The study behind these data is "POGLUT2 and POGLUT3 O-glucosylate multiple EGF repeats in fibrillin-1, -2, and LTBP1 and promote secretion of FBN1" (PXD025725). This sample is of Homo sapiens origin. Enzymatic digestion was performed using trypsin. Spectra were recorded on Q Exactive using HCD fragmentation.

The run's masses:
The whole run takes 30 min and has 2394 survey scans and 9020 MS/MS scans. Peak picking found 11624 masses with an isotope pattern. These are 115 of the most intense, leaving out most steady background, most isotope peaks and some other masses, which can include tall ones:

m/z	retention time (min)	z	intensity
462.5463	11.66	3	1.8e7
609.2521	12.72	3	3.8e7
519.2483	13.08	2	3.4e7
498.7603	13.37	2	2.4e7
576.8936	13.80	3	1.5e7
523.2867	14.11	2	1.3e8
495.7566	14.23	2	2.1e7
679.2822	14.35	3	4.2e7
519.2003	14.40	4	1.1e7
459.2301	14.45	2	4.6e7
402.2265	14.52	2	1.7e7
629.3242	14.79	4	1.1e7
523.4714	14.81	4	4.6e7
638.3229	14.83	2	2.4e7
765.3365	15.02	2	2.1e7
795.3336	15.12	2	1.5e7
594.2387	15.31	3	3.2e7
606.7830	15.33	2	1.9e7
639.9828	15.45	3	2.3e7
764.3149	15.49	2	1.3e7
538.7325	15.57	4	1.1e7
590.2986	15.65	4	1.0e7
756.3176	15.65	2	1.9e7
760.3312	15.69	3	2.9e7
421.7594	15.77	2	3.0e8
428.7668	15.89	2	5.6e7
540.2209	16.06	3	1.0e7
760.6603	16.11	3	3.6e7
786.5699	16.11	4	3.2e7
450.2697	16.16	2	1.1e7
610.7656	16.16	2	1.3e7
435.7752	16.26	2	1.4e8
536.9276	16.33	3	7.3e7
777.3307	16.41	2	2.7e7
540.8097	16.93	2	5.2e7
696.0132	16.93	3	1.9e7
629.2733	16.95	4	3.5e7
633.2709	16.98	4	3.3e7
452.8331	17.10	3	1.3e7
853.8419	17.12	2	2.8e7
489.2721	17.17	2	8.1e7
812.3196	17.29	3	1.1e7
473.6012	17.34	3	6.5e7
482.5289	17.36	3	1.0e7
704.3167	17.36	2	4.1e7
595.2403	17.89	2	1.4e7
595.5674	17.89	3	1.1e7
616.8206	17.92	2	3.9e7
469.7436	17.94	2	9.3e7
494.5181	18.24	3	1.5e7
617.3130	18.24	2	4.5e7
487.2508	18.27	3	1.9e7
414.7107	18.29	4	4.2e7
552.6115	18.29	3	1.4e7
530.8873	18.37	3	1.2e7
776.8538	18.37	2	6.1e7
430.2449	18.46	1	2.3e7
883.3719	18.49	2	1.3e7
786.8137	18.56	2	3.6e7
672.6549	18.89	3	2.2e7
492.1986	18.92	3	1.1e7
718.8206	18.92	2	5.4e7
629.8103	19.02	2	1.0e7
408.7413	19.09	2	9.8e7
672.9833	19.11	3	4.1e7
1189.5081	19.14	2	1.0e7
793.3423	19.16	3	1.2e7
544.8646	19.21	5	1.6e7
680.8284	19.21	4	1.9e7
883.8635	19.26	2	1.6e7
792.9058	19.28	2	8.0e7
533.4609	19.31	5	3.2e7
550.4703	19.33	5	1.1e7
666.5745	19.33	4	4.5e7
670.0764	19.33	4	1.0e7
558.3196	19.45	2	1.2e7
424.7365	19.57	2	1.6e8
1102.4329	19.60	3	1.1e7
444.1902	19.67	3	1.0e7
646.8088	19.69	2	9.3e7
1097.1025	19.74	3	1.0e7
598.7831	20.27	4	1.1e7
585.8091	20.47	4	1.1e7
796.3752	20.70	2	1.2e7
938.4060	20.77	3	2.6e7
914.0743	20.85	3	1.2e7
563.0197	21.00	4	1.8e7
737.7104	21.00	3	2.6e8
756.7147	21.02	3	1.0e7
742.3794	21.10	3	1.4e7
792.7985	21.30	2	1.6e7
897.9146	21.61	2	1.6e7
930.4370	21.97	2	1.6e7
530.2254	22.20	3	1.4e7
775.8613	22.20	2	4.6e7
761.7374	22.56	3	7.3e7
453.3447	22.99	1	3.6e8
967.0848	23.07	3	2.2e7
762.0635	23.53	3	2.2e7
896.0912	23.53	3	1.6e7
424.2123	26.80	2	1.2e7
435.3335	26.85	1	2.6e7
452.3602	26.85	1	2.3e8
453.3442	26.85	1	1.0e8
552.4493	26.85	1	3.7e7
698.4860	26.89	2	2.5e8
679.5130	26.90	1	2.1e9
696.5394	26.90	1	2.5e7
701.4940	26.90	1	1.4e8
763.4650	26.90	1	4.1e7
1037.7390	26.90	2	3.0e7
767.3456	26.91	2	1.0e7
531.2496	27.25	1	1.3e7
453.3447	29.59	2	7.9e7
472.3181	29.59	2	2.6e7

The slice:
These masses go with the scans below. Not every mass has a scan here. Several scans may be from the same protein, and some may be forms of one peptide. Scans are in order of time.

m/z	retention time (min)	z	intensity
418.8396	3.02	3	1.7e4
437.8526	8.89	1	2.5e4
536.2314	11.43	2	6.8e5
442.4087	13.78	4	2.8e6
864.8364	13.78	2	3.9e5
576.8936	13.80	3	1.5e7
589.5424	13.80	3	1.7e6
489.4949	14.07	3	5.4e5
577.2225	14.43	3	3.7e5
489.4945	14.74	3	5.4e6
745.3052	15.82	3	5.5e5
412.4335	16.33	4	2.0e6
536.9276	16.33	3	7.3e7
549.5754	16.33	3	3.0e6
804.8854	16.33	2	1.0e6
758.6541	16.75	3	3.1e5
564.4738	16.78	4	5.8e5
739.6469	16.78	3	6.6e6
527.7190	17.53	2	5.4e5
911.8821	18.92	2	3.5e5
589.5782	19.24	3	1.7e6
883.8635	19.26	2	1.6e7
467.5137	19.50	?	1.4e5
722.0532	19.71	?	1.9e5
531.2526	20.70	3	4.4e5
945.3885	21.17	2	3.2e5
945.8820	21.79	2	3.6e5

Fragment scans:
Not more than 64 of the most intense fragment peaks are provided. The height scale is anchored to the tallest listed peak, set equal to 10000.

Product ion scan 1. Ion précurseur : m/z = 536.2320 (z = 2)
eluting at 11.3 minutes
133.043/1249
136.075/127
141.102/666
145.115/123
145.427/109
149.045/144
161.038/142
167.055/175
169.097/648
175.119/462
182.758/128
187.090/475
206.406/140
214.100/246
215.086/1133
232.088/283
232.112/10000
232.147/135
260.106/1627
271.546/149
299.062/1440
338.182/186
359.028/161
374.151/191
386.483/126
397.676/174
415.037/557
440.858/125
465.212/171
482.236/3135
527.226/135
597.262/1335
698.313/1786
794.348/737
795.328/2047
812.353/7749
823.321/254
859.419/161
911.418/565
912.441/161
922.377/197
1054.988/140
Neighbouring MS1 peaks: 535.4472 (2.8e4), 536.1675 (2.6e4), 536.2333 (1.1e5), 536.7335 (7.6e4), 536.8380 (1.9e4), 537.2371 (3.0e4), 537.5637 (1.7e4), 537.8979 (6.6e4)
Annotated peaks: y1 (175.119), y2 (338.182), y4 (482.236), y5 (597.262), y6 (698.313), y7 (812.353), y8 (911.418), b2 (260.106), b3 (374.151), y4-NH3 (465.212), y7-H2O (794.348), y7-NH3 (795.328), y7-H2O^2 (397.676), a1 (133.043), a2 (232.112), precursor-H2O^2 (527.226), imm(Y) (136.075)
Matches:
- C(cam)VNTDGSYR [high]
From: Fibrillin-1 (FBN1, P35555)

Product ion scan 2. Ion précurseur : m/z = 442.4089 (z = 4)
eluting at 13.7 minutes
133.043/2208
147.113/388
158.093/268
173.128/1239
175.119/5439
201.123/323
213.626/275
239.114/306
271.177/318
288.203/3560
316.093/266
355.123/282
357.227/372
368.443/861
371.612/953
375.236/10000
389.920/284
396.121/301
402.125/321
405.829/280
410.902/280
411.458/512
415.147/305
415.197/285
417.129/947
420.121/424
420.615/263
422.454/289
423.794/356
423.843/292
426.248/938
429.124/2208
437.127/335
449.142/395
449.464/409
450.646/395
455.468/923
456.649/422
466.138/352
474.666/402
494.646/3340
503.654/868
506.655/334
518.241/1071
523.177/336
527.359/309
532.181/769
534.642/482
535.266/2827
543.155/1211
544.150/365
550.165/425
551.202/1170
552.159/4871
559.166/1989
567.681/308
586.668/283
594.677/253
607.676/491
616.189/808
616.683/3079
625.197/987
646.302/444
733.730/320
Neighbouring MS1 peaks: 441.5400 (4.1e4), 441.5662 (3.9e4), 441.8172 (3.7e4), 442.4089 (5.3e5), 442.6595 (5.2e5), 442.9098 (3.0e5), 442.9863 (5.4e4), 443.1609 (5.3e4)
Annotated peaks: y1 (175.119), y2 (288.203), y3 (375.236), y4 (535.266), y8^2 (532.181), y11^2 (733.730), y13^3 (551.202), b4 (415.197), b7^2 (429.124), b8^2 (494.646), b9^2 (552.159), b10^2 (616.683), y1-NH3 (158.093), y2-NH3 (271.177), y3-H2O (357.227), y4-NH3 (518.241), y5-H2O (646.302), y8-H2O^2 (523.177), b7-H2O^2 (420.121), b7-NH3^2 (420.615), b9-H2O^2 (543.155), b10-H2O^2 (607.676), internal-SI-CO (173.128), internal-SI (201.123), imm(C(cam)) (133.043)
Matches:
- DGKNC(cam)EDMDEC(cam)SIR with a calcium ion in place of two protons (+37.947 Da); the site is not settled [fairly high]
From: Fibrillin-1 (FBN1, P35555)

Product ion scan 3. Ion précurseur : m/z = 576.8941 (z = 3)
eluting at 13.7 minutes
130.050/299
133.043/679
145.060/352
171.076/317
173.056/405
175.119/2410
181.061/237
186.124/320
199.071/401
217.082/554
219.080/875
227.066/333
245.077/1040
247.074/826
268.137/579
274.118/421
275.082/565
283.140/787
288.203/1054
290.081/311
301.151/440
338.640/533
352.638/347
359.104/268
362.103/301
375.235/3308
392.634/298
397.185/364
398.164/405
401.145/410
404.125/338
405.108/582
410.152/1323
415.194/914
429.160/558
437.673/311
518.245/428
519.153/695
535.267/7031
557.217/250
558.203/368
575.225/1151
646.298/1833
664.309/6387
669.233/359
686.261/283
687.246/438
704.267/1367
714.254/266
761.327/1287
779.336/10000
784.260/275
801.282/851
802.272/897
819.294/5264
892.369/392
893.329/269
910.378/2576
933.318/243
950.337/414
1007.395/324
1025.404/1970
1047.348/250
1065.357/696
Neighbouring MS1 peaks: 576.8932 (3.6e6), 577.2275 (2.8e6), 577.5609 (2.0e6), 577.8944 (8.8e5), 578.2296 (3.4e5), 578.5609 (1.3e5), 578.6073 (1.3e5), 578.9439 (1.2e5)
Compared with scan 2, this peptide measures about 37.95 Da lighter. Recurring here: that scan's b4, y1, y2, y3 and y4. Moved by the same mass, divided by the ion's charge: scan 2's b7^2 to 410.152.
Annotated peaks: y1 (175.119), y2 (288.203), y3 (375.235), y4 (535.267), y4^2 (268.137), y5 (664.309), y6 (779.336), y7 (910.378), y8 (1025.404), b2 (173.056), b3 (301.151), b4 (415.194), b5 (575.225), b6 (704.267), b6^2 (352.638), b7 (819.294), b7^2 (410.152), b8 (950.337), b9 (1065.357), y4-NH3 (518.245), y5-H2O (646.298), y6-H2O (761.327), y7-H2O (892.369), y8-H2O (1007.395), b3-H2O (283.140), b4-H2O (397.185), b4-NH3 (398.164), b5-H2O (557.217), b5-NH3 (558.203), b6-H2O (686.261), b6-NH3 (687.246), b7-H2O (801.282), b7-NH3 (802.272), b7-H2O^2 (401.145), b8-NH3 (933.318), b9-H2O (1047.348), a2 (145.060), internal-GK (186.124), internal-ED-CO (217.082), internal-DM-CO (219.080), internal-ED-H2O (227.066), internal-ED (245.077), internal-DM (247.074), internal-NC(cam) (275.082), internal-C(cam)E (290.081), internal-DMD (362.103), internal-NC(cam)E (404.125), internal-C(cam)ED (405.108), internal-NC(cam)ED (519.153), imm(C(cam)) (133.043)
Matches:
- DGKNC(cam)EDMDEC(cam)SIR [high]
From: Fibrillin-1 (FBN1, P35555)

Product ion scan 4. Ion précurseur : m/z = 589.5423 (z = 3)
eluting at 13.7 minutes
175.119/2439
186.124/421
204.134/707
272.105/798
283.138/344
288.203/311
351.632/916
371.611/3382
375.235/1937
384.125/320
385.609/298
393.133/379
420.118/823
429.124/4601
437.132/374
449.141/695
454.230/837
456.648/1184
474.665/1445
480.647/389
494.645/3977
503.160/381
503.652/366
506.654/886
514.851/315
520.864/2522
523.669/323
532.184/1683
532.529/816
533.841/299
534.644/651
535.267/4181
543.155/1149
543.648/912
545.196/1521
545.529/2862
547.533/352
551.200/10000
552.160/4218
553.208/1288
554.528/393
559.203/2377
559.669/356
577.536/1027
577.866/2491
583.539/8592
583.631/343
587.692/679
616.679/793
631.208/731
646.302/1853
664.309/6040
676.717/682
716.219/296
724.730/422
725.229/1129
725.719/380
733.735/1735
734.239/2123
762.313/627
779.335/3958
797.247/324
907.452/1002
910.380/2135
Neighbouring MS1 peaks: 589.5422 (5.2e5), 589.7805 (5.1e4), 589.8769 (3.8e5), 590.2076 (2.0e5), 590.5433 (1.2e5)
The same neutral mass as scan 2, in a different charge state and at about the same time. Shared peaks include scan 2's b10^2, y1, y2, y3, y4, y8^2, y11^2 and y13^3.
Annotated peaks: y1 (175.119), y2 (288.203), y3 (375.235), y4 (535.267), y5 (664.309), y6 (779.335), y7 (910.380), y8^2 (532.184), y10^2 (676.717), y11^2 (733.735), y13^3 (551.200), b7^2 (429.124), b8^2 (494.645), b9^2 (552.160), b10^2 (616.679), y5-H2O (646.302), y6-NH3 (762.313), y8-NH3^2 (523.669), y9-H2O^2 (587.692), y11-H2O^2 (724.730), y11-NH3^2 (725.229), b3-H2O (283.138), b7-H2O^2 (420.118), b9-H2O^2 (543.155), b9-NH3^2 (543.648), precursor-H2O^3 (583.539), internal-GK (186.124), y11^2+i (734.239)
Matches:
- DGKNC(cam)EDMDEC(cam)SIR and a calcium ion in place of two protons (+37.947 Da), position not fixed by the fragments [fairly high]
From: Fibrillin-1 (FBN1, P35555)

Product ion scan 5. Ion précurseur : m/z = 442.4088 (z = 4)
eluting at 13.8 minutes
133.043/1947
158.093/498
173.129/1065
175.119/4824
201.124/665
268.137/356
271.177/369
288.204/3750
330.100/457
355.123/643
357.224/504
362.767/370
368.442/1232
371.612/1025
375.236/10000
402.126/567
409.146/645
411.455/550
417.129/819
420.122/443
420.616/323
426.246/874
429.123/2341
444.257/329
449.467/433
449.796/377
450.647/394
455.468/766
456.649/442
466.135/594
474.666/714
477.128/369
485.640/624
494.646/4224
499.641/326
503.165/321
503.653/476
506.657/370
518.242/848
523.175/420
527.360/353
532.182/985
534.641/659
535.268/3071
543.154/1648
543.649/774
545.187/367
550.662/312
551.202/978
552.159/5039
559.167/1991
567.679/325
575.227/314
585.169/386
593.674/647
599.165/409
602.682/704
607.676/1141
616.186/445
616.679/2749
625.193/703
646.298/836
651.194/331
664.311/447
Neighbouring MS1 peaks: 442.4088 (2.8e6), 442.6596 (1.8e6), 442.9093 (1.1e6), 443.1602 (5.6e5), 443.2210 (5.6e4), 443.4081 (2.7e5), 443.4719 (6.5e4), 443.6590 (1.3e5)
The same precursor as scan 2 and at about the same time. A modification may sit on another residue here, which would move the fragments between the two sites. Shared peaks include that scan's b8^2, b9^2, b10^2, y1, y2, y3, y4 and y13^3.
Annotated peaks: y1 (175.119), y2 (288.204), y3 (375.236), y4 (535.268), y4^2 (268.137), y5 (664.311), y13^3 (551.202), b5 (575.227), b6^2 (371.612), b7^2 (429.123), b8^2 (494.646), b9^2 (552.159), b10^2 (616.679), y1-NH3 (158.093), y2-NH3 (271.177), y3-H2O (357.224), y4-NH3 (518.242), y5-H2O (646.298), b7-H2O^2 (420.122), b7-NH3^2 (420.616), b8-H2O^2 (485.640), b9-H2O^2 (543.154), b9-NH3^2 (543.649), b10-H2O^2 (607.676), internal-SI-CO (173.129), internal-SI (201.124), imm(C(cam)) (133.043)
Matches:
- DGKNC(cam)EDMDEC(cam)SIR with a calcium ion in place of two protons (+37.947 Da); the site is not settled [fairly high]
From: Fibrillin-1 (FBN1, P35555)

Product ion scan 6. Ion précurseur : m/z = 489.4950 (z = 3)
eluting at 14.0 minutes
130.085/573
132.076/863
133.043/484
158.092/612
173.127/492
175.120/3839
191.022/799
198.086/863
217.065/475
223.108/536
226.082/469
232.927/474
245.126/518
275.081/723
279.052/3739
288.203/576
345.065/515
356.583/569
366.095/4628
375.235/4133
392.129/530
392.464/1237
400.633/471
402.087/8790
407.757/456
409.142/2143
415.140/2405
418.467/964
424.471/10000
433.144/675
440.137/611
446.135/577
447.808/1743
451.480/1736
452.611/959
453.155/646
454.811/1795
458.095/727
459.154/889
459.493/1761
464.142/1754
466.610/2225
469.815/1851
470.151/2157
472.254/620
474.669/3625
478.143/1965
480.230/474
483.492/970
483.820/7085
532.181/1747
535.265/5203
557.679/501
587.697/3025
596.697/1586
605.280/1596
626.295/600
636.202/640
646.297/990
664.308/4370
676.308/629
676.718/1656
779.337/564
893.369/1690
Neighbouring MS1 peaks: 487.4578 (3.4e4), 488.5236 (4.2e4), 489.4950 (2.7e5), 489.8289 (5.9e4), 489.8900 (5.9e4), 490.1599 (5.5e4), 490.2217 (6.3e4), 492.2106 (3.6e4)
Against scan 4, this peptide measures about 300.14 Da lighter. The peaks in common include that scan's y1, y2, y3, y4, y5, y8^2 and y10^2.
Annotated peaks: y1 (175.120), y2 (288.203), y3 (375.235), y4 (535.265), y5 (664.308), y6^2 (409.142), y7^2 (474.669), y8^2 (532.181), y9^2 (596.697), y10^2 (676.718), y10^3 (451.480), b2 (275.081), y1-NH3 (158.092), y5-H2O (646.297), y6-NH3^2 (400.633), y9-H2O^2 (587.697), precursor-H2O^3 (483.492), precursor-NH3^3 (483.820), imm(C(cam)) (133.043)
Matches:
- NC(cam)EDMDEC(cam)SIR with a calcium ion in place of two protons (+37.947 Da); the site is not settled [fairly high]
From: Fibrillin-1 (FBN1, P35555)

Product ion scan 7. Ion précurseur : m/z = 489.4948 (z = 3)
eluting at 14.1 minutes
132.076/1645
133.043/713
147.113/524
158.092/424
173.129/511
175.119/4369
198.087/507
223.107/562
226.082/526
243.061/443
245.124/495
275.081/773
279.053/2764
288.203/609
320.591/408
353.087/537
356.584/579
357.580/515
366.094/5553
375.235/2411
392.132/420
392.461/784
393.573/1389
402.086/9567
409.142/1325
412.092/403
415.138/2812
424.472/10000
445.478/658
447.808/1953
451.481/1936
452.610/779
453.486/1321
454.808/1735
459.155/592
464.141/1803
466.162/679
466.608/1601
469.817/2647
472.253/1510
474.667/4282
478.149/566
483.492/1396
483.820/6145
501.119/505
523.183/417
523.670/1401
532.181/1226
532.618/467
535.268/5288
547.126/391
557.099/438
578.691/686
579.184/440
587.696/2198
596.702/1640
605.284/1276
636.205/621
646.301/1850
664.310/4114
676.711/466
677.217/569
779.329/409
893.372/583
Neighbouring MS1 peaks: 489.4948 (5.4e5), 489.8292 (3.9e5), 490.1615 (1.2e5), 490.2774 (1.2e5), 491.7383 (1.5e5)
Same precursor as scan 6 and at about the same time. A modification may sit on another residue here, which would move the fragments between the two sites. The peaks in common include scan 6's y2, y3, y4, y5, y8^2, y9^2, y10^2 and y10^3.
Annotated peaks: y1 (175.119), y2 (288.203), y3 (375.235), y4 (535.268), y5 (664.310), y6 (779.329), y8^2 (532.181), y9^2 (596.702), y10^2 (676.711), y10^3 (451.481), b2 (275.081), b4 (557.099), y1-NH3 (158.092), y5-H2O (646.301), y8-H2O^2 (523.183), y8-NH3^2 (523.670), y9-H2O^2 (587.696), precursor-H2O^3 (483.492), precursor-NH3^3 (483.820), imm(C(cam)) (133.043), y10^2+i (677.217)
Matches:
- NC(cam)EDMDEC(cam)SIR and a calcium ion in place of two protons (+37.947 Da), position not fixed by the fragments [fairly high]
From: Fibrillin-1 (FBN1, P35555)

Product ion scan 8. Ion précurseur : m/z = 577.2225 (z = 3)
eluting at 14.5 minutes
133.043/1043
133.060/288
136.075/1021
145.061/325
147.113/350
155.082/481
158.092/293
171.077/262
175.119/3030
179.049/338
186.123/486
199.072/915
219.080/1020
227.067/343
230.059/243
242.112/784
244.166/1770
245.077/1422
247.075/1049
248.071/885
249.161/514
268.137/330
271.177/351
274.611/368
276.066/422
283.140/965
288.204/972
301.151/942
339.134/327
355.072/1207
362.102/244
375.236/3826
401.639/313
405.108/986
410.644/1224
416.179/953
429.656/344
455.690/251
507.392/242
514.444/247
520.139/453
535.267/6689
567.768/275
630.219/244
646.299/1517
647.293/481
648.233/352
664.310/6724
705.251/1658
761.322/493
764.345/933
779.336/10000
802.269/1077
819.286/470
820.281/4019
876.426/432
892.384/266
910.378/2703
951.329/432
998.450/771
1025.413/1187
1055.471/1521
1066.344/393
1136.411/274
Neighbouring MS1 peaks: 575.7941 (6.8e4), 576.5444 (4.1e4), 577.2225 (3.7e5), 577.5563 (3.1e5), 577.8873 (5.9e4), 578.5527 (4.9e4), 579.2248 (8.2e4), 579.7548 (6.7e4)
Relative to scan 3, the neutral mass is about 0.99 Da heavier. Shared peaks include that scan's y2, y3, y4, y4^2, y5, y6, y7 and y8. Shifted by that mass, divided by the ion's charge: that scan's b4 to 416.179, b6 to 705.251, b7 to 820.281, b7^2 to 410.644, b8 to 951.329.
Annotated peaks: y1 (175.119), y2 (288.204), y3 (375.236), y4 (535.267), y4^2 (268.137), y5 (664.310), y6 (779.336), y7 (910.378), y7^2 (455.690), y8 (1025.413), b3 (301.151), b4 (416.179), b6 (705.251), b7 (820.281), b7^2 (410.644), b8 (951.329), b9 (1066.344), y1-NH3 (158.092), y2-NH3 (271.177), y5-H2O (646.299), y6-H2O (761.322), b3-H2O (283.140), b7-H2O (802.269), b7-H2O^2 (401.639), a2 (145.061), internal-GK (186.123), internal-DM-CO (219.080), internal-ED-H2O (227.067), internal-C(cam)S-H2O (230.059), internal-ED (245.077), internal-DM (247.075), internal-C(cam)S (248.071), internal-N(deam)C(cam) (276.066), internal-DMD (362.102), internal-N(deam)C(cam)E (405.108), internal-N(deam)C(cam)ED (520.139), imm(C(cam)) (133.043)
Matches:
- DGKN(deam)C(cam)EDMDEC(cam)SIR [high]
From: Fibrillin-1 (FBN1, P35555)

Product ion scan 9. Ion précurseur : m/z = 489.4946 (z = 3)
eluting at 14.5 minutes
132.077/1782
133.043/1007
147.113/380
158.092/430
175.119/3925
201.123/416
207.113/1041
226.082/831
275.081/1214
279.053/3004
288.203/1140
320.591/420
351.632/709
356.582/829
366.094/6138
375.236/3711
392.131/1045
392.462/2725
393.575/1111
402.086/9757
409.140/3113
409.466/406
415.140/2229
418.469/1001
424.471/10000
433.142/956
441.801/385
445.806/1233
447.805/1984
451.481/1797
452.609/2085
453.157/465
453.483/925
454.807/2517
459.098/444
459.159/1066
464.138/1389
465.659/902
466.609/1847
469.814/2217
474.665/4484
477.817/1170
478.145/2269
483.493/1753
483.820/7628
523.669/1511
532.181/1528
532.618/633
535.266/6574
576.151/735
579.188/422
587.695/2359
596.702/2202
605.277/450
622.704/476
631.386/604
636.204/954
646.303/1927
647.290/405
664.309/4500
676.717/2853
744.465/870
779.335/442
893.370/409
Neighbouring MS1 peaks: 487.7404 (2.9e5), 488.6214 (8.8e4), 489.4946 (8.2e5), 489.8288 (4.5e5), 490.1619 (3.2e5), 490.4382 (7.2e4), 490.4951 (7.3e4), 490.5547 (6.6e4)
Same precursor as scan 7 and at about the same time. Recurring here: that scan's y3, y4, y5, y6, y8^2, y9^2, y10^2 and y10^3.
Annotated peaks: y1 (175.119), y2 (288.203), y3 (375.236), y4 (535.266), y5 (664.309), y6 (779.335), y8^2 (532.181), y9^2 (596.702), y10^2 (676.717), y10^3 (451.481), b2 (275.081), y1-NH3 (158.092), y5-H2O (646.303), y8-NH3^2 (523.669), y9-H2O^2 (587.695), precursor-H2O^3 (483.493), precursor-NH3^3 (483.820), imm(C(cam)) (133.043)
Matches:
- NC(cam)EDMDEC(cam)SIR, carrying a calcium ion in place of two protons (+37.947 Da) at an undetermined site [fairly high]
From: Fibrillin-1 (FBN1, P35555)

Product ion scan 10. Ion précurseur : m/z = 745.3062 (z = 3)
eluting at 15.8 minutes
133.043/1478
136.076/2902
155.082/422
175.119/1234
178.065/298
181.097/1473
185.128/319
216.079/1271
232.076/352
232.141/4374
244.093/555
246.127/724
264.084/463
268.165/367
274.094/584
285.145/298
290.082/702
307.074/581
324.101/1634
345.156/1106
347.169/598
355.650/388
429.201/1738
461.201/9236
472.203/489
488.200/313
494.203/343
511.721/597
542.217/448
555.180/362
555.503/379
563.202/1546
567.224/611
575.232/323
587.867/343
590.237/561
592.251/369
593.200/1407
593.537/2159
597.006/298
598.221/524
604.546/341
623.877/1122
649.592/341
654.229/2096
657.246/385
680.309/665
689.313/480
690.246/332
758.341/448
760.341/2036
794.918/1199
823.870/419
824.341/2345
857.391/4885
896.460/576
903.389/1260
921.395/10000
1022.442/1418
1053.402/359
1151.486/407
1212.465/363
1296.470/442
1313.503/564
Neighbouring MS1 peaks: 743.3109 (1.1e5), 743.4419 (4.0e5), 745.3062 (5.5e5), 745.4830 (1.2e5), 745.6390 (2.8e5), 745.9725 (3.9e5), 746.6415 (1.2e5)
Annotated peaks: y1 (175.119), y2 (232.141), y3 (347.169), y4 (494.203), y5 (654.229), y7 (824.341), y8 (921.395), y8^2 (461.201), y9 (1022.442), y9^2 (511.721), y10 (1151.486), b2 (324.101), b4 (567.224), b5 (680.309), b8^2 (542.217), b9 (1212.465), y5-CH4SO (590.237), y7-CH4SO (760.341), y8-CH4SO (857.391), y8-CH4SO^2 (429.201), b9-NH3^2 (598.221), internal-PG (155.082), internal-NE (244.093), internal-PGI (268.165), internal-EC(cam) (290.082), internal-DINE (472.203), internal-PGIC(cam)M(ox) (575.232), imm(C(cam)) (133.043), imm(Y) (136.076)
Matches:
- YC(cam)KDINEC(cam)ETPGIC(cam)M(ox)N(deam)GR [high]
From: Fibrillin-1 (FBN1, P35555)

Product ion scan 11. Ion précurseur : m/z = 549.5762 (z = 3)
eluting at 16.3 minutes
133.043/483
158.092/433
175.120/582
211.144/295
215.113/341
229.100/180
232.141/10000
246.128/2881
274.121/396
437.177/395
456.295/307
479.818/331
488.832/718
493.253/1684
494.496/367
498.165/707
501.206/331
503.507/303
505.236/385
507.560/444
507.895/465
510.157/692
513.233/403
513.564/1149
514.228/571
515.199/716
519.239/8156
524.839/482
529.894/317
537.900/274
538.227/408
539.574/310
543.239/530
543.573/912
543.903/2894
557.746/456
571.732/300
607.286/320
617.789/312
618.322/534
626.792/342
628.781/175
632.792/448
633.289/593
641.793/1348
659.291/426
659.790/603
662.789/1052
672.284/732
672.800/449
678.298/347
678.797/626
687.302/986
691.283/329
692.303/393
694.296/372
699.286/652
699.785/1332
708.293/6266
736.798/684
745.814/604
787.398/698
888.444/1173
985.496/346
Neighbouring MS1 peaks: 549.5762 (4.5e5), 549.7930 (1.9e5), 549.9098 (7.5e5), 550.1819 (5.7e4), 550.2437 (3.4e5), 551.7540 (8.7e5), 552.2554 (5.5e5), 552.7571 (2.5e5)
Annotated peaks: none made
Matches: no reliable match

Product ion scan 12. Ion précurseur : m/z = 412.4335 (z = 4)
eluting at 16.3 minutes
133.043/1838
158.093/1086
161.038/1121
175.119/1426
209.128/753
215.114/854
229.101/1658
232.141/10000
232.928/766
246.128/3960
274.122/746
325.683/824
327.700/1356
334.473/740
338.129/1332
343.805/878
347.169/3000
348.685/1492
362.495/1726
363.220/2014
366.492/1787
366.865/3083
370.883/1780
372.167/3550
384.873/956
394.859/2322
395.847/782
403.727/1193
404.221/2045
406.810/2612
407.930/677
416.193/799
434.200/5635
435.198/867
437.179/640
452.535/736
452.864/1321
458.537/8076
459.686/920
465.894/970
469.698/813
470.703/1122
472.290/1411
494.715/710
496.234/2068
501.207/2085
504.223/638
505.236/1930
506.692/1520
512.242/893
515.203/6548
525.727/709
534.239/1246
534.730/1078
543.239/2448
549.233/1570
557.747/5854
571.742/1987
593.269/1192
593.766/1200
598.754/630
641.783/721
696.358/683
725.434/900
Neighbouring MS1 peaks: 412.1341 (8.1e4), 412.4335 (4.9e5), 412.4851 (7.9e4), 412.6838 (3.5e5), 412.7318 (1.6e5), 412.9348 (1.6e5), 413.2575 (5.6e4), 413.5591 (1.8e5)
Annotated peaks: none made
Matches: unidentified

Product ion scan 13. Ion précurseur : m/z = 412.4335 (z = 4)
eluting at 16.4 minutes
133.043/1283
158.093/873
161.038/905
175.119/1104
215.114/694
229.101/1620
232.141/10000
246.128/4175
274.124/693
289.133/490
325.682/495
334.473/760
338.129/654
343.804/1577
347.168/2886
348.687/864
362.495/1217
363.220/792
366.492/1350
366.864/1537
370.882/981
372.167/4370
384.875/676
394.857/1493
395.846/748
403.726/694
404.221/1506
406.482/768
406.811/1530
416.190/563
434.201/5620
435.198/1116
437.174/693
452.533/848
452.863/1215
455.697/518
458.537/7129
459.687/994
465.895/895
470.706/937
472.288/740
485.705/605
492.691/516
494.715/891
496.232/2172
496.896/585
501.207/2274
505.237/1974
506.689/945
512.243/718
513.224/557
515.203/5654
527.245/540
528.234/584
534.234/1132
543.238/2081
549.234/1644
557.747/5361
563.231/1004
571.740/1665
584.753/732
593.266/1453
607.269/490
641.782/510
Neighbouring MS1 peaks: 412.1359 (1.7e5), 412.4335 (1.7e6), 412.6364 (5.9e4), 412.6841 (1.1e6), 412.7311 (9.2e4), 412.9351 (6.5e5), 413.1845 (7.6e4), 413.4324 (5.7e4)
Annotated peaks: none made
Matches: no peptide assigned

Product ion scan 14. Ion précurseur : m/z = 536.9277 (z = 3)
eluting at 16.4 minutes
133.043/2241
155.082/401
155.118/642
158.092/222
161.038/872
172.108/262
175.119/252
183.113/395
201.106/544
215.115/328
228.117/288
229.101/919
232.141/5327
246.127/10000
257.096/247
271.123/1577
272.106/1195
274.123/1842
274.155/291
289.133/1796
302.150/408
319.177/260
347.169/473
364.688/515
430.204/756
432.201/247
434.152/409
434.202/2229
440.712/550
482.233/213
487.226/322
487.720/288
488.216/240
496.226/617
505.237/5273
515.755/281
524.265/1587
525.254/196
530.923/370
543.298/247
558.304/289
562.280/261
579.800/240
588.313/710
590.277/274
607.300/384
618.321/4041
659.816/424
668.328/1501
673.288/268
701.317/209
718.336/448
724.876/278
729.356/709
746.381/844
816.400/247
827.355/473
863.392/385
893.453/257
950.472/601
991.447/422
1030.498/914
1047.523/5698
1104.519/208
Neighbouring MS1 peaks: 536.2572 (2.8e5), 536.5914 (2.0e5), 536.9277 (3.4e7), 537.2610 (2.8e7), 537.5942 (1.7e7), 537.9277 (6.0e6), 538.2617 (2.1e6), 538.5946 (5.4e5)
Annotated peaks: y1 (175.119), y2 (232.141), y3 (347.169), y4 (434.202), y5 (505.237), y6 (618.321), y7 (746.381), y8 (893.453), y9 (950.472), y10 (1047.523), y10^2 (524.265), y11^2 (588.313), y12^2 (668.328), y13^2 (724.876), b2 (274.123), b3 (434.152), b7 (863.392), b7^2 (432.201), b8 (991.447), b8^2 (496.226), y1-NH3 (158.092), y2-NH3 (215.115), y5-H2O (487.226), y5-NH3 (488.216), y7-NH3 (729.356), y7-H2O^2 (364.688), y10-NH3 (1030.498), y10-NH3^2 (515.755), y11-NH3^2 (579.800), y12-NH3^2 (659.816), b8-NH3^2 (487.720), a1 (133.043), a2 (246.127), precursor-H2O^3 (530.923), internal-PG (155.082), internal-C(cam)K (289.133), internal-PGF (302.150)
Matches:
- C(cam)IC(cam)KPGFQLASDGR [high]
From: Fibrillin-1 (FBN1, P35555)

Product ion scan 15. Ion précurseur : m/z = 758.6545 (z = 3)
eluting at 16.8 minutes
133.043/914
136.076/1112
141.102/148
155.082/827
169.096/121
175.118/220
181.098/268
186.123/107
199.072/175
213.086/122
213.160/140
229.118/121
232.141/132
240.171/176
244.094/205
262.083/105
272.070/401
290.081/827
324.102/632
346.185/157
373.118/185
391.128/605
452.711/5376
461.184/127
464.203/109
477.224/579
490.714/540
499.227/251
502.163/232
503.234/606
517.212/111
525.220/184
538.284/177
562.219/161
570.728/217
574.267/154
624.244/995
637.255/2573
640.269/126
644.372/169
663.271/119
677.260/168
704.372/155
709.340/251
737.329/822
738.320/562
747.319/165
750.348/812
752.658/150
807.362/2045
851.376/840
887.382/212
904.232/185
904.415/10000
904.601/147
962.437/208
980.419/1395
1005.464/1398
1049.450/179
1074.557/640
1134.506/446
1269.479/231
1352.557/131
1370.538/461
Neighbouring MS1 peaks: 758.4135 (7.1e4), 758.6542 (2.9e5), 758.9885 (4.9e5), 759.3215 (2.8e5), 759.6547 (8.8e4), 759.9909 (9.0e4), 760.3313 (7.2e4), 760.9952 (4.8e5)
Against scan 10, this peptide measures about 40.04 Da heavier. The peaks in common include that scan's b2, y1 and y2.
Annotated peaks: y1 (175.118), y2 (232.141), y3 (346.185), y4 (477.224), y5 (637.255), y6 (750.348), y7 (807.362), y8 (904.415), y8^2 (452.711), y9 (1005.464), y9^2 (503.234), y10 (1134.506), b2 (324.102), b4 (624.244), b5 (737.329), b6 (851.376), b7 (980.419), b7^2 (490.714), b8^2 (570.728), b9 (1269.479), b10 (1370.538), y8-NH3 (887.382), b8-NH3^2 (562.219), b10-NH3^2 (677.260), a5 (709.340), precursor-H2O^3 (752.658), internal-PG (155.082), internal-DI (229.118), internal-NE (244.094), internal-EC(cam)-H2O (272.070), internal-EC(cam) (290.081), internal-C(cam)ET-H2O (373.118), internal-C(cam)ET (391.128), internal-C(cam)K(cam)D (461.184), internal-INEC(cam) (517.212), internal-C(cam)K(cam)DI (574.267), imm(C(cam)) (133.043), imm(Y) (136.076)
Matches:
- YC(cam)K(cam)DINEC(cam)ETPGIC(cam)MNGR [low]
- (cam)-YC(cam)KDINEC(cam)ETPGIC(cam)MNGR [very low]
- YC(cam)KD(cam)INEC(cam)ETPGIC(cam)MNGR [very low]
The site of the modification is ambiguous.
From: Fibrillin-1 (FBN1, P35555), if the peptide is right

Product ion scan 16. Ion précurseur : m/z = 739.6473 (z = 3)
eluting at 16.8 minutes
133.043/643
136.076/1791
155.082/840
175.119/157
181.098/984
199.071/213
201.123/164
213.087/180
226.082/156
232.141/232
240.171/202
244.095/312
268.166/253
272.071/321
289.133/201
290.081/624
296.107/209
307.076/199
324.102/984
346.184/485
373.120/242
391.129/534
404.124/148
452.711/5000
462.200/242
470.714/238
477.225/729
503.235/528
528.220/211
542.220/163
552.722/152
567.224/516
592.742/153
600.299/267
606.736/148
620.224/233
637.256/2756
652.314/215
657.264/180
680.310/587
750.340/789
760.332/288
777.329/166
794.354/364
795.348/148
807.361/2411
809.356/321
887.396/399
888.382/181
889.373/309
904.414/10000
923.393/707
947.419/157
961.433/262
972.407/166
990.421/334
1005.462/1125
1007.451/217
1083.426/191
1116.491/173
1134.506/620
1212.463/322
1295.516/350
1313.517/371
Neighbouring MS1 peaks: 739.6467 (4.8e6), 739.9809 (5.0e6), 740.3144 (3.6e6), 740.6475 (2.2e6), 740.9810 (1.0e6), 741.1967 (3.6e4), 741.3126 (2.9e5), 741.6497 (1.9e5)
Relative to scan 10, this peptide measures about 16.98 Da lighter. Recurring here: that scan's b2, b4, b5, b8^2, b9, y1 and y2. Moved by the same mass, divided by the ion's charge: that scan's y4 to 477.225, y5 to 637.256, y7 to 807.361, y8 to 904.414, y8^2 to 452.711.
Annotated peaks: y1 (175.119), y2 (232.141), y3 (346.184), y4 (477.225), y5 (637.256), y6 (750.340), y7 (807.361), y8 (904.414), y8^2 (452.711), y9 (1005.462), y9^2 (503.235), y10 (1134.506), y16^2 (947.419), b2 (324.102), b4 (567.224), b5 (680.310), b6 (794.354), b7 (923.393), b7^2 (462.200), b8 (1083.426), b8^2 (542.220), b9 (1212.463), b9^2 (606.736), b10 (1313.517), b10^2 (657.264), y5-NH3 (620.224), y8-NH3 (887.396), y10-H2O (1116.491), b6-NH3 (777.329), b10-H2O (1295.516), a2 (296.107), a5 (652.314), internal-PG (155.082), internal-NE-H2O (226.082), internal-NE (244.095), internal-PGI (268.166), internal-EC(cam)-H2O (272.071), internal-C(cam)K (289.133), internal-EC(cam) (290.081), internal-C(cam)ET-H2O (373.120), internal-C(cam)ET (391.129), internal-NEC(cam) (404.124), imm(C(cam)) (133.043), imm(Y) (136.076)
Matches:
- YC(cam)KDINEC(cam)ETPGIC(cam)MNGR [high]
From: Fibrillin-1 (FBN1, P35555)

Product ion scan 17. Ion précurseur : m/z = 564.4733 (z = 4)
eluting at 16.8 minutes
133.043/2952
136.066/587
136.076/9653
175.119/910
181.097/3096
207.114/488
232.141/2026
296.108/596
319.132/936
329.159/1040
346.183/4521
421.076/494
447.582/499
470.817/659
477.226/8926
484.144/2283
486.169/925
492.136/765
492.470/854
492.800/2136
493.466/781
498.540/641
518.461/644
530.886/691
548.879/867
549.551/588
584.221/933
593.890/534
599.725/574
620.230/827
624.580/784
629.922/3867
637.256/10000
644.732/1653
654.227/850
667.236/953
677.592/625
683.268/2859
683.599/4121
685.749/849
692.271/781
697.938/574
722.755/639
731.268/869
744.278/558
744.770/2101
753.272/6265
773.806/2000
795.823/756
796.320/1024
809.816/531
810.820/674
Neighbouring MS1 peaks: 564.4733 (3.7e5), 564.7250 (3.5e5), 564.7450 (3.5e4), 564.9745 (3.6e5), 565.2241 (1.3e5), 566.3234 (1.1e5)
Annotated peaks: y1 (175.119), y2 (232.141), y3 (346.183), y4 (477.226), y5 (637.256), y5^2 (319.132), y12^2 (731.268), y17^3 (697.938), b12^2 (753.272), b13^2 (809.816), y3-NH3 (329.159), y5-NH3 (620.230), y12-NH3^2 (722.755), b10-H2O^2 (667.236), a2 (296.108), imm(C(cam)) (133.043), imm(Y) (136.076)
Matches:
- YC(cam)KDINEC(cam)ETPGIC(cam)MNGR plus a calcium ion in place of two protons (+37.947 Da), site not determined [low]
From: Fibrillin-1 (FBN1, P35555), if the peptide is right

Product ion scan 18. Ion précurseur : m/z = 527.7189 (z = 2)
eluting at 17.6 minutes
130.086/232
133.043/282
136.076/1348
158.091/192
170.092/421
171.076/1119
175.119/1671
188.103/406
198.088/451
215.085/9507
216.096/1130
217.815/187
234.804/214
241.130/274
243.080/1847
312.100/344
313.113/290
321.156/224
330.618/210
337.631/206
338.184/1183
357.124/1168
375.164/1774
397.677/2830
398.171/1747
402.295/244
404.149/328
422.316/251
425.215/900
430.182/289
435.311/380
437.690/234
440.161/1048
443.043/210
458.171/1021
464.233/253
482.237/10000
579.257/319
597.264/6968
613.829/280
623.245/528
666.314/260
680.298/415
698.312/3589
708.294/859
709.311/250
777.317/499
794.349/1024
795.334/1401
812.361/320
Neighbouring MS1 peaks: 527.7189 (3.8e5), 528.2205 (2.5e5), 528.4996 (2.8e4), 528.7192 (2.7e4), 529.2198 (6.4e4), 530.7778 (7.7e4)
Compared with scan 1, the neutral mass is about 17.03 Da lighter. The peaks in common include that scan's y1, y2, y4, y5, y6 and y7. Shifted by that mass: that scan's b2 to 243.080, b3 to 357.124.
Annotated peaks: y1 (175.119), y2 (338.184), y3 (425.215), y4 (482.237), y5 (597.264), y6 (698.312), y7 (812.361), b2 (243.080), b3 (357.124), b4 (458.171), y1-NH3 (158.091), y2-NH3 (321.156), y5-H2O (579.257), y6-H2O (680.298), y7-H2O (794.349), y7-NH3 (795.334), y7-H2O^2 (397.677), y7-NH3^2 (398.171), b4-H2O (440.161), a2 (215.085), internal-NT-CO (188.103), internal-NT-H2O (198.088), internal-NT (216.096), imm(Y) (136.076)
Matches:
- C(pyrocam)VNTDGSYR [medium]
From: Fibrillin-1 (FBN1, P35555), if the peptide is right

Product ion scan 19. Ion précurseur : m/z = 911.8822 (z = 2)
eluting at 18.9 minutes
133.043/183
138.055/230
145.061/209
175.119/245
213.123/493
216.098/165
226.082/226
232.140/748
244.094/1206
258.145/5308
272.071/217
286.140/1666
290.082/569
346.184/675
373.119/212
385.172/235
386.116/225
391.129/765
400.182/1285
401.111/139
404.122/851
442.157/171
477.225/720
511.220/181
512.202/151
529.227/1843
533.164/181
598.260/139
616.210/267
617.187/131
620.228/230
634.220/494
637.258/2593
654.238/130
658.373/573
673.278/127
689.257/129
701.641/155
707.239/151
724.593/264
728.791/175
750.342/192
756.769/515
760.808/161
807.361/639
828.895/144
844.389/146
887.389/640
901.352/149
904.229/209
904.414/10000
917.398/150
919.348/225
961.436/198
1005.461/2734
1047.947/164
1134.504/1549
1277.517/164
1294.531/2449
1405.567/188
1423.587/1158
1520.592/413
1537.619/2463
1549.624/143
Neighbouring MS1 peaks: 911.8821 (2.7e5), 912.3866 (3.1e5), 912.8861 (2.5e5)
Against scan 16, this peptide measures about 394.17 Da lighter. Recurring here: that scan's y3, y4, y5, y6, y7, y8, y9 and y10. Moved by the same mass: scan 16's b5 to 286.140 (b2 here), b6 to 400.182 (b3 here), b7 to 529.227 (b4 here), b8 to 689.257 (b5 here), b10 to 919.348 (b7 here).
Annotated peaks: y1 (175.119), y2 (232.140), y3 (346.184), y4 (477.225), y5 (637.258), y6 (750.342), y7 (807.361), y8 (904.414), y9 (1005.461), y10 (1134.504), y11 (1294.531), y12 (1423.587), y13 (1537.619), b2 (286.140), b3 (400.182), b4 (529.227), b5 (689.257), b7 (919.348), y5-NH3 (620.228), y8-NH3 (887.389), y11-NH3 (1277.517), y12-H2O (1405.567), y13-NH3 (1520.592), y13-NH3^2 (760.808), b4-H2O (511.220), b4-NH3 (512.202), a1 (145.061), a2 (258.145), internal-NE-CO (216.098), internal-NE-H2O (226.082), internal-NE (244.094), internal-EC(cam)-H2O (272.071), internal-EC(cam) (290.082), internal-C(cam)ET-H2O (373.119), internal-ETPG (385.172), internal-NEC(cam)-H2O (386.116), internal-C(cam)ET (391.129), internal-NEC(cam) (404.122), internal-NEC(cam)E (533.164), internal-PGIC(cam)MN (673.278), imm(C(cam)) (133.043)
Matches:
- (cam)-DINEC(cam)ETPGIC(cam)MNGR [medium]
- D(cam)INEC(cam)ETPGIC(cam)MNGR [very low]
The site of the modification is ambiguous.
From: Fibrillin-1 (FBN1, P35555), if the peptide is right

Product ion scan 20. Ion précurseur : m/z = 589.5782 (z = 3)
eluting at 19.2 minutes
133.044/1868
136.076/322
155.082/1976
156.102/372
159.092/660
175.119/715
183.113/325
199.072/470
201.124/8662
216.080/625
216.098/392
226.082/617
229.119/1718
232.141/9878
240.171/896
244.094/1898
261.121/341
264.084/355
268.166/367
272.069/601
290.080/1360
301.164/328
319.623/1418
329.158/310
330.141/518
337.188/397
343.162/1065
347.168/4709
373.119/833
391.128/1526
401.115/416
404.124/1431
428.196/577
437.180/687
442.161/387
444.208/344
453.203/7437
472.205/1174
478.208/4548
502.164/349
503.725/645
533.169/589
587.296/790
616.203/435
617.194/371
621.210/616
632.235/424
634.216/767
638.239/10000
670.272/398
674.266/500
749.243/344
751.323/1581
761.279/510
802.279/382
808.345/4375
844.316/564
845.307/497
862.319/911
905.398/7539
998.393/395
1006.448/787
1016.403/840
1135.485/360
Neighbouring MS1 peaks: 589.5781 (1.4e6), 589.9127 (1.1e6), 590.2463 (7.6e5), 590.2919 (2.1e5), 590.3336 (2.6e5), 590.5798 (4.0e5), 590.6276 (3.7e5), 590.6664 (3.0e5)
Against scan 10, this peptide measures about 467.18 Da lighter. Recurring here: scan 10's y1, y2 and y3.
Annotated peaks: y1 (175.119), y2 (232.141), y3 (347.168), y4 (478.208), y5 (638.239), y5^2 (319.623), y6 (751.323), y7 (808.345), y8 (905.398), y8^2 (453.203), y9 (1006.448), y9^2 (503.725), y10 (1135.485), b2 (229.119), b3 (343.162), b4 (472.205), b5 (632.235), b6 (761.279), b7 (862.319), b9 (1016.403), y3-H2O (329.158), y3-NH3 (330.141), y5-NH3 (621.210), b7-H2O (844.316), b7-NH3 (845.307), b9-H2O (998.393), a2 (201.124), a4 (444.208), internal-PG (155.082), internal-NE-CO (216.098), internal-NE-H2O (226.082), internal-NE (244.094), internal-PGI (268.166), internal-EC(cam)-H2O (272.069), internal-EC(cam) (290.080), internal-C(cam)ET-H2O (373.119), internal-C(cam)ET (391.128), internal-NEC(cam) (404.124), internal-PGIC(cam) (428.196), internal-NEC(cam)E (533.169), internal-PGIC(cam)MN(deam) (674.266), imm(C(cam)) (133.044)
Matches:
- DINEC(cam)ETPGIC(cam)MN(deam)GR [high]
From: Fibrillin-1 (FBN1, P35555)

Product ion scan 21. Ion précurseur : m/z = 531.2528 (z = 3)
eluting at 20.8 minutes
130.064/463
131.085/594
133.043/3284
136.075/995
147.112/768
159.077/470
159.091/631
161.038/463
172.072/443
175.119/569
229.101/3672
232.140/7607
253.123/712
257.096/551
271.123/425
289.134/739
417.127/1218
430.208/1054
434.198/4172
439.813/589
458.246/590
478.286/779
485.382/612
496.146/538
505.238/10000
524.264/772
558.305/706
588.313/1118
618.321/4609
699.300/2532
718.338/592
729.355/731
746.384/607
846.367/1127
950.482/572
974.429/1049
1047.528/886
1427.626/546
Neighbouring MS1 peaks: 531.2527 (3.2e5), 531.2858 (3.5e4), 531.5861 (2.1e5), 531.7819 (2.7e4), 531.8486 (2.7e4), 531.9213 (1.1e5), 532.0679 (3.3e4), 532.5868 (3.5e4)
Relative to scan 14, the neutral mass is about 17.02 Da lighter. The peaks in common include scan 14's y4, y5, y6, y7, y9, y10, y10^2 and y11^2. Moved by the same mass: scan 14's b2 to 257.096, b3 to 417.127, b7 to 846.367, b8 to 974.429.
Annotated peaks: y1 (175.119), y2 (232.140), y4 (434.198), y5 (505.238), y5^2 (253.123), y6 (618.321), y7 (746.384), y9 (950.482), y10 (1047.528), y10^2 (524.264), y11^2 (588.313), b2 (257.096), b3 (417.127), b6 (699.300), b7 (846.367), b8 (974.429), y7-NH3 (729.355), a2 (229.101), internal-AS (159.077), internal-C(cam)K (289.134), internal-PGFQ (430.208), imm(C(cam)) (133.043)
Matches:
- C(pyrocam)IC(cam)KPGFQLASDGR [medium]
From: Fibrillin-1 (FBN1, P35555), if the peptide is right

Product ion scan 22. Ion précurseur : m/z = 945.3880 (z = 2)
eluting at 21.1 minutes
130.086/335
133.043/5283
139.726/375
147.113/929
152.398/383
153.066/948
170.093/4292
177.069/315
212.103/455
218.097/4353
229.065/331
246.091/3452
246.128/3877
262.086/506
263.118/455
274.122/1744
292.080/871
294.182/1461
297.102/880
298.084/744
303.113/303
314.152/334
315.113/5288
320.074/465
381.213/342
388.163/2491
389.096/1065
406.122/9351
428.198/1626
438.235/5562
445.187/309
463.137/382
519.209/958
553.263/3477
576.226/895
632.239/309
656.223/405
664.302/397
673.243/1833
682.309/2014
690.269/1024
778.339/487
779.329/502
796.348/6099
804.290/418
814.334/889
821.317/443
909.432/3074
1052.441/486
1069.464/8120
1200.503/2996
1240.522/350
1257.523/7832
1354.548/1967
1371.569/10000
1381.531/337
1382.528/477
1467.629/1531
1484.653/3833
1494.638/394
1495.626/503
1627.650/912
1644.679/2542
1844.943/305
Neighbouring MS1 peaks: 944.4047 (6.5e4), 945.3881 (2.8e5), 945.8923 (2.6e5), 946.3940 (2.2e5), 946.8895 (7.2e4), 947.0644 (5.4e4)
Annotated peaks: y1 (147.113), y2 (294.182), y3 (381.213), y4 (438.235), y5 (553.263), y6 (682.309), y7 (796.348), y8 (909.432), y9 (1069.464), y10 (1200.503), y11 (1257.523), y12 (1371.569), y13 (1484.653), y14 (1644.679), b2 (246.091), b3 (406.122), b4 (519.209), b6 (690.269), b7 (821.317), y1-NH3 (130.086), y7-H2O (778.339), y7-NH3 (779.329), y9-NH3 (1052.441), y12-NH3 (1354.548), y13-NH3 (1467.629), y14-NH3 (1627.650), y14-NH3^2 (814.334), b2-NH3 (229.065), b3-NH3 (389.096), b6-NH3 (673.243), b7-NH3 (804.290), a2 (218.097), internal-C(cam)L-CO (246.128), internal-C(cam)L (274.122), internal-MC(cam) (292.080), internal-NGM (303.113), internal-C(cam)LN (388.163), internal-C(cam)LNG (445.187), imm(C(cam)) (133.043)
Matches:
- NMC(cam)LNGMC(cam)INEDGSFK [high]
From: Fibrillin-1 (FBN1, P35555) (or a close relative)

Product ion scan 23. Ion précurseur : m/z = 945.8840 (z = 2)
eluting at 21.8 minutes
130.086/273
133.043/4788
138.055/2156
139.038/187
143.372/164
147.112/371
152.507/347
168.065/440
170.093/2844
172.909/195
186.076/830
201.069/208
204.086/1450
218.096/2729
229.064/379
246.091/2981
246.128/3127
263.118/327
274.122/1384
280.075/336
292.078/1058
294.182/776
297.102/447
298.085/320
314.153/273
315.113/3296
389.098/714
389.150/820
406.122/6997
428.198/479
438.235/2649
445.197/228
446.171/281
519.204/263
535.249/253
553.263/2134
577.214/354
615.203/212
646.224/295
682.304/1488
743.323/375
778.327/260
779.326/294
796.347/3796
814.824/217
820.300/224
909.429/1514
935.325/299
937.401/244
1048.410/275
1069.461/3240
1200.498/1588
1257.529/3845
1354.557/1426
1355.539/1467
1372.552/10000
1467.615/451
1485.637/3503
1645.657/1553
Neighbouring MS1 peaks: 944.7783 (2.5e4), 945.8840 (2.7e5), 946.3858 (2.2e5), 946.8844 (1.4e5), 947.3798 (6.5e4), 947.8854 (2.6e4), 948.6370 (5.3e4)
Against scan 22, this peptide measures about 0.99 Da heavier. The peaks in common include that scan's y4, y5, y6, y7, y8, y9, y10 and y11. Moved by the same mass: scan 22's y12 to 1372.552, y13 to 1485.637, y14 to 1645.657.
Annotated peaks: y1 (147.112), y2 (294.182), y4 (438.235), y5 (553.263), y6 (682.304), y7 (796.347), y8 (909.429), y9 (1069.461), y10 (1200.498), y11 (1257.529), y12 (1372.552), y13 (1485.637), y13^2 (743.323), y14 (1645.657), b2 (246.091), b3 (406.122), b4 (519.204), y1-NH3 (130.086), y5-H2O (535.249), y7-NH3 (779.326), y12-NH3 (1355.539), y13-H2O (1467.615), y14-NH3^2 (814.824), b2-NH3 (229.064), b3-NH3 (389.098), a2 (218.096), internal-C(cam)L-CO (246.128), internal-C(cam)L (274.122), internal-MC(cam) (292.078), internal-C(cam)LN(deam) (389.150), internal-C(cam)LN(deam)G (446.171), imm(C(cam)) (133.043)
Matches:
- NMC(cam)LN(deam)GMC(cam)INEDGSFK [high]
From: Fibrillin-1 (FBN1, P35555) (or a close relative)

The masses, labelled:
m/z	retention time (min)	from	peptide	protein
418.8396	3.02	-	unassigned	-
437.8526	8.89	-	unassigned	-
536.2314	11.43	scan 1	C(cam)VNTDGSYR	FBN1
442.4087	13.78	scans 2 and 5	DGKNC(cam)EDMDEC(cam)SIR plus a calcium ion in place of two protons (+37.947 Da), site not determined	FBN1
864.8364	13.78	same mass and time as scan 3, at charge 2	DGKNC(cam)EDMDEC(cam)SIR	FBN1
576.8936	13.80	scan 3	DGKNC(cam)EDMDEC(cam)SIR	FBN1
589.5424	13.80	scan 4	DGKNC(cam)EDMDEC(cam)SIR, carrying a calcium ion in place of two protons (+37.947 Da) at an undetermined site	FBN1
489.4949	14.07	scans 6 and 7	NC(cam)EDMDEC(cam)SIR + a calcium ion in place of two protons (+37.947 Da) (site open)	FBN1
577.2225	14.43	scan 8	DGKN(deam)C(cam)EDMDEC(cam)SIR	FBN1
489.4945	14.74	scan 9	NC(cam)EDMDEC(cam)SIR with a calcium ion in place of two protons (+37.947 Da); the site is not settled	FBN1
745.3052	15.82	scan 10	YC(cam)KDINEC(cam)ETPGIC(cam)M(ox)N(deam)GR	FBN1
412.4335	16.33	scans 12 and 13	unassigned	-
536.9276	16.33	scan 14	C(cam)IC(cam)KPGFQLASDGR	FBN1
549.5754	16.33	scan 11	unassigned	-
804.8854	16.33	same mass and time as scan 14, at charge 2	C(cam)IC(cam)KPGFQLASDGR	FBN1
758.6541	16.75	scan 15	YC(cam)K(cam)DINEC(cam)ETPGIC(cam)MNGR (uncertain)	FBN1, if the peptide is right
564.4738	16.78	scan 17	YC(cam)KDINEC(cam)ETPGIC(cam)MNGR with a calcium ion in place of two protons (+37.947 Da); the site is not settled (only a guess)	FBN1, if the peptide is right
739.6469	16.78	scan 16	YC(cam)KDINEC(cam)ETPGIC(cam)MNGR	FBN1
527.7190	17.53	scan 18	C(pyrocam)VNTDGSYR (uncertain)	FBN1, if the peptide is right
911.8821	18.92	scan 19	(cam)-DINEC(cam)ETPGIC(cam)MNGR (uncertain)	FBN1, if the peptide is right
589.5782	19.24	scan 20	DINEC(cam)ETPGIC(cam)MN(deam)GR	FBN1
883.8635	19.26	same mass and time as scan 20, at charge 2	DINEC(cam)ETPGIC(cam)MN(deam)GR	FBN1
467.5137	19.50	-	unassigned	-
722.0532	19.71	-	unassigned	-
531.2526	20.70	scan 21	C(pyrocam)IC(cam)KPGFQLASDGR (uncertain)	FBN1, if the peptide is right
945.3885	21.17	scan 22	NMC(cam)LNGMC(cam)INEDGSFK	FBN1 (or a close relative)
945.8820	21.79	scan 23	NMC(cam)LN(deam)GMC(cam)INEDGSFK	FBN1 (or a close relative)

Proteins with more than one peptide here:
- Scans 1, 2, 3, 4, 5, 6, 7, 8, 9, 10, 14, 16, 20, 22 and 23: 7 peptides of Fibrillin-1 (FBN1, P35555). These scans cover residues 566-636 of its 2871 residues. 1 of the peptides could also come from a close relative. Scans 15, 17, 18, 19 and 21 may belong here too.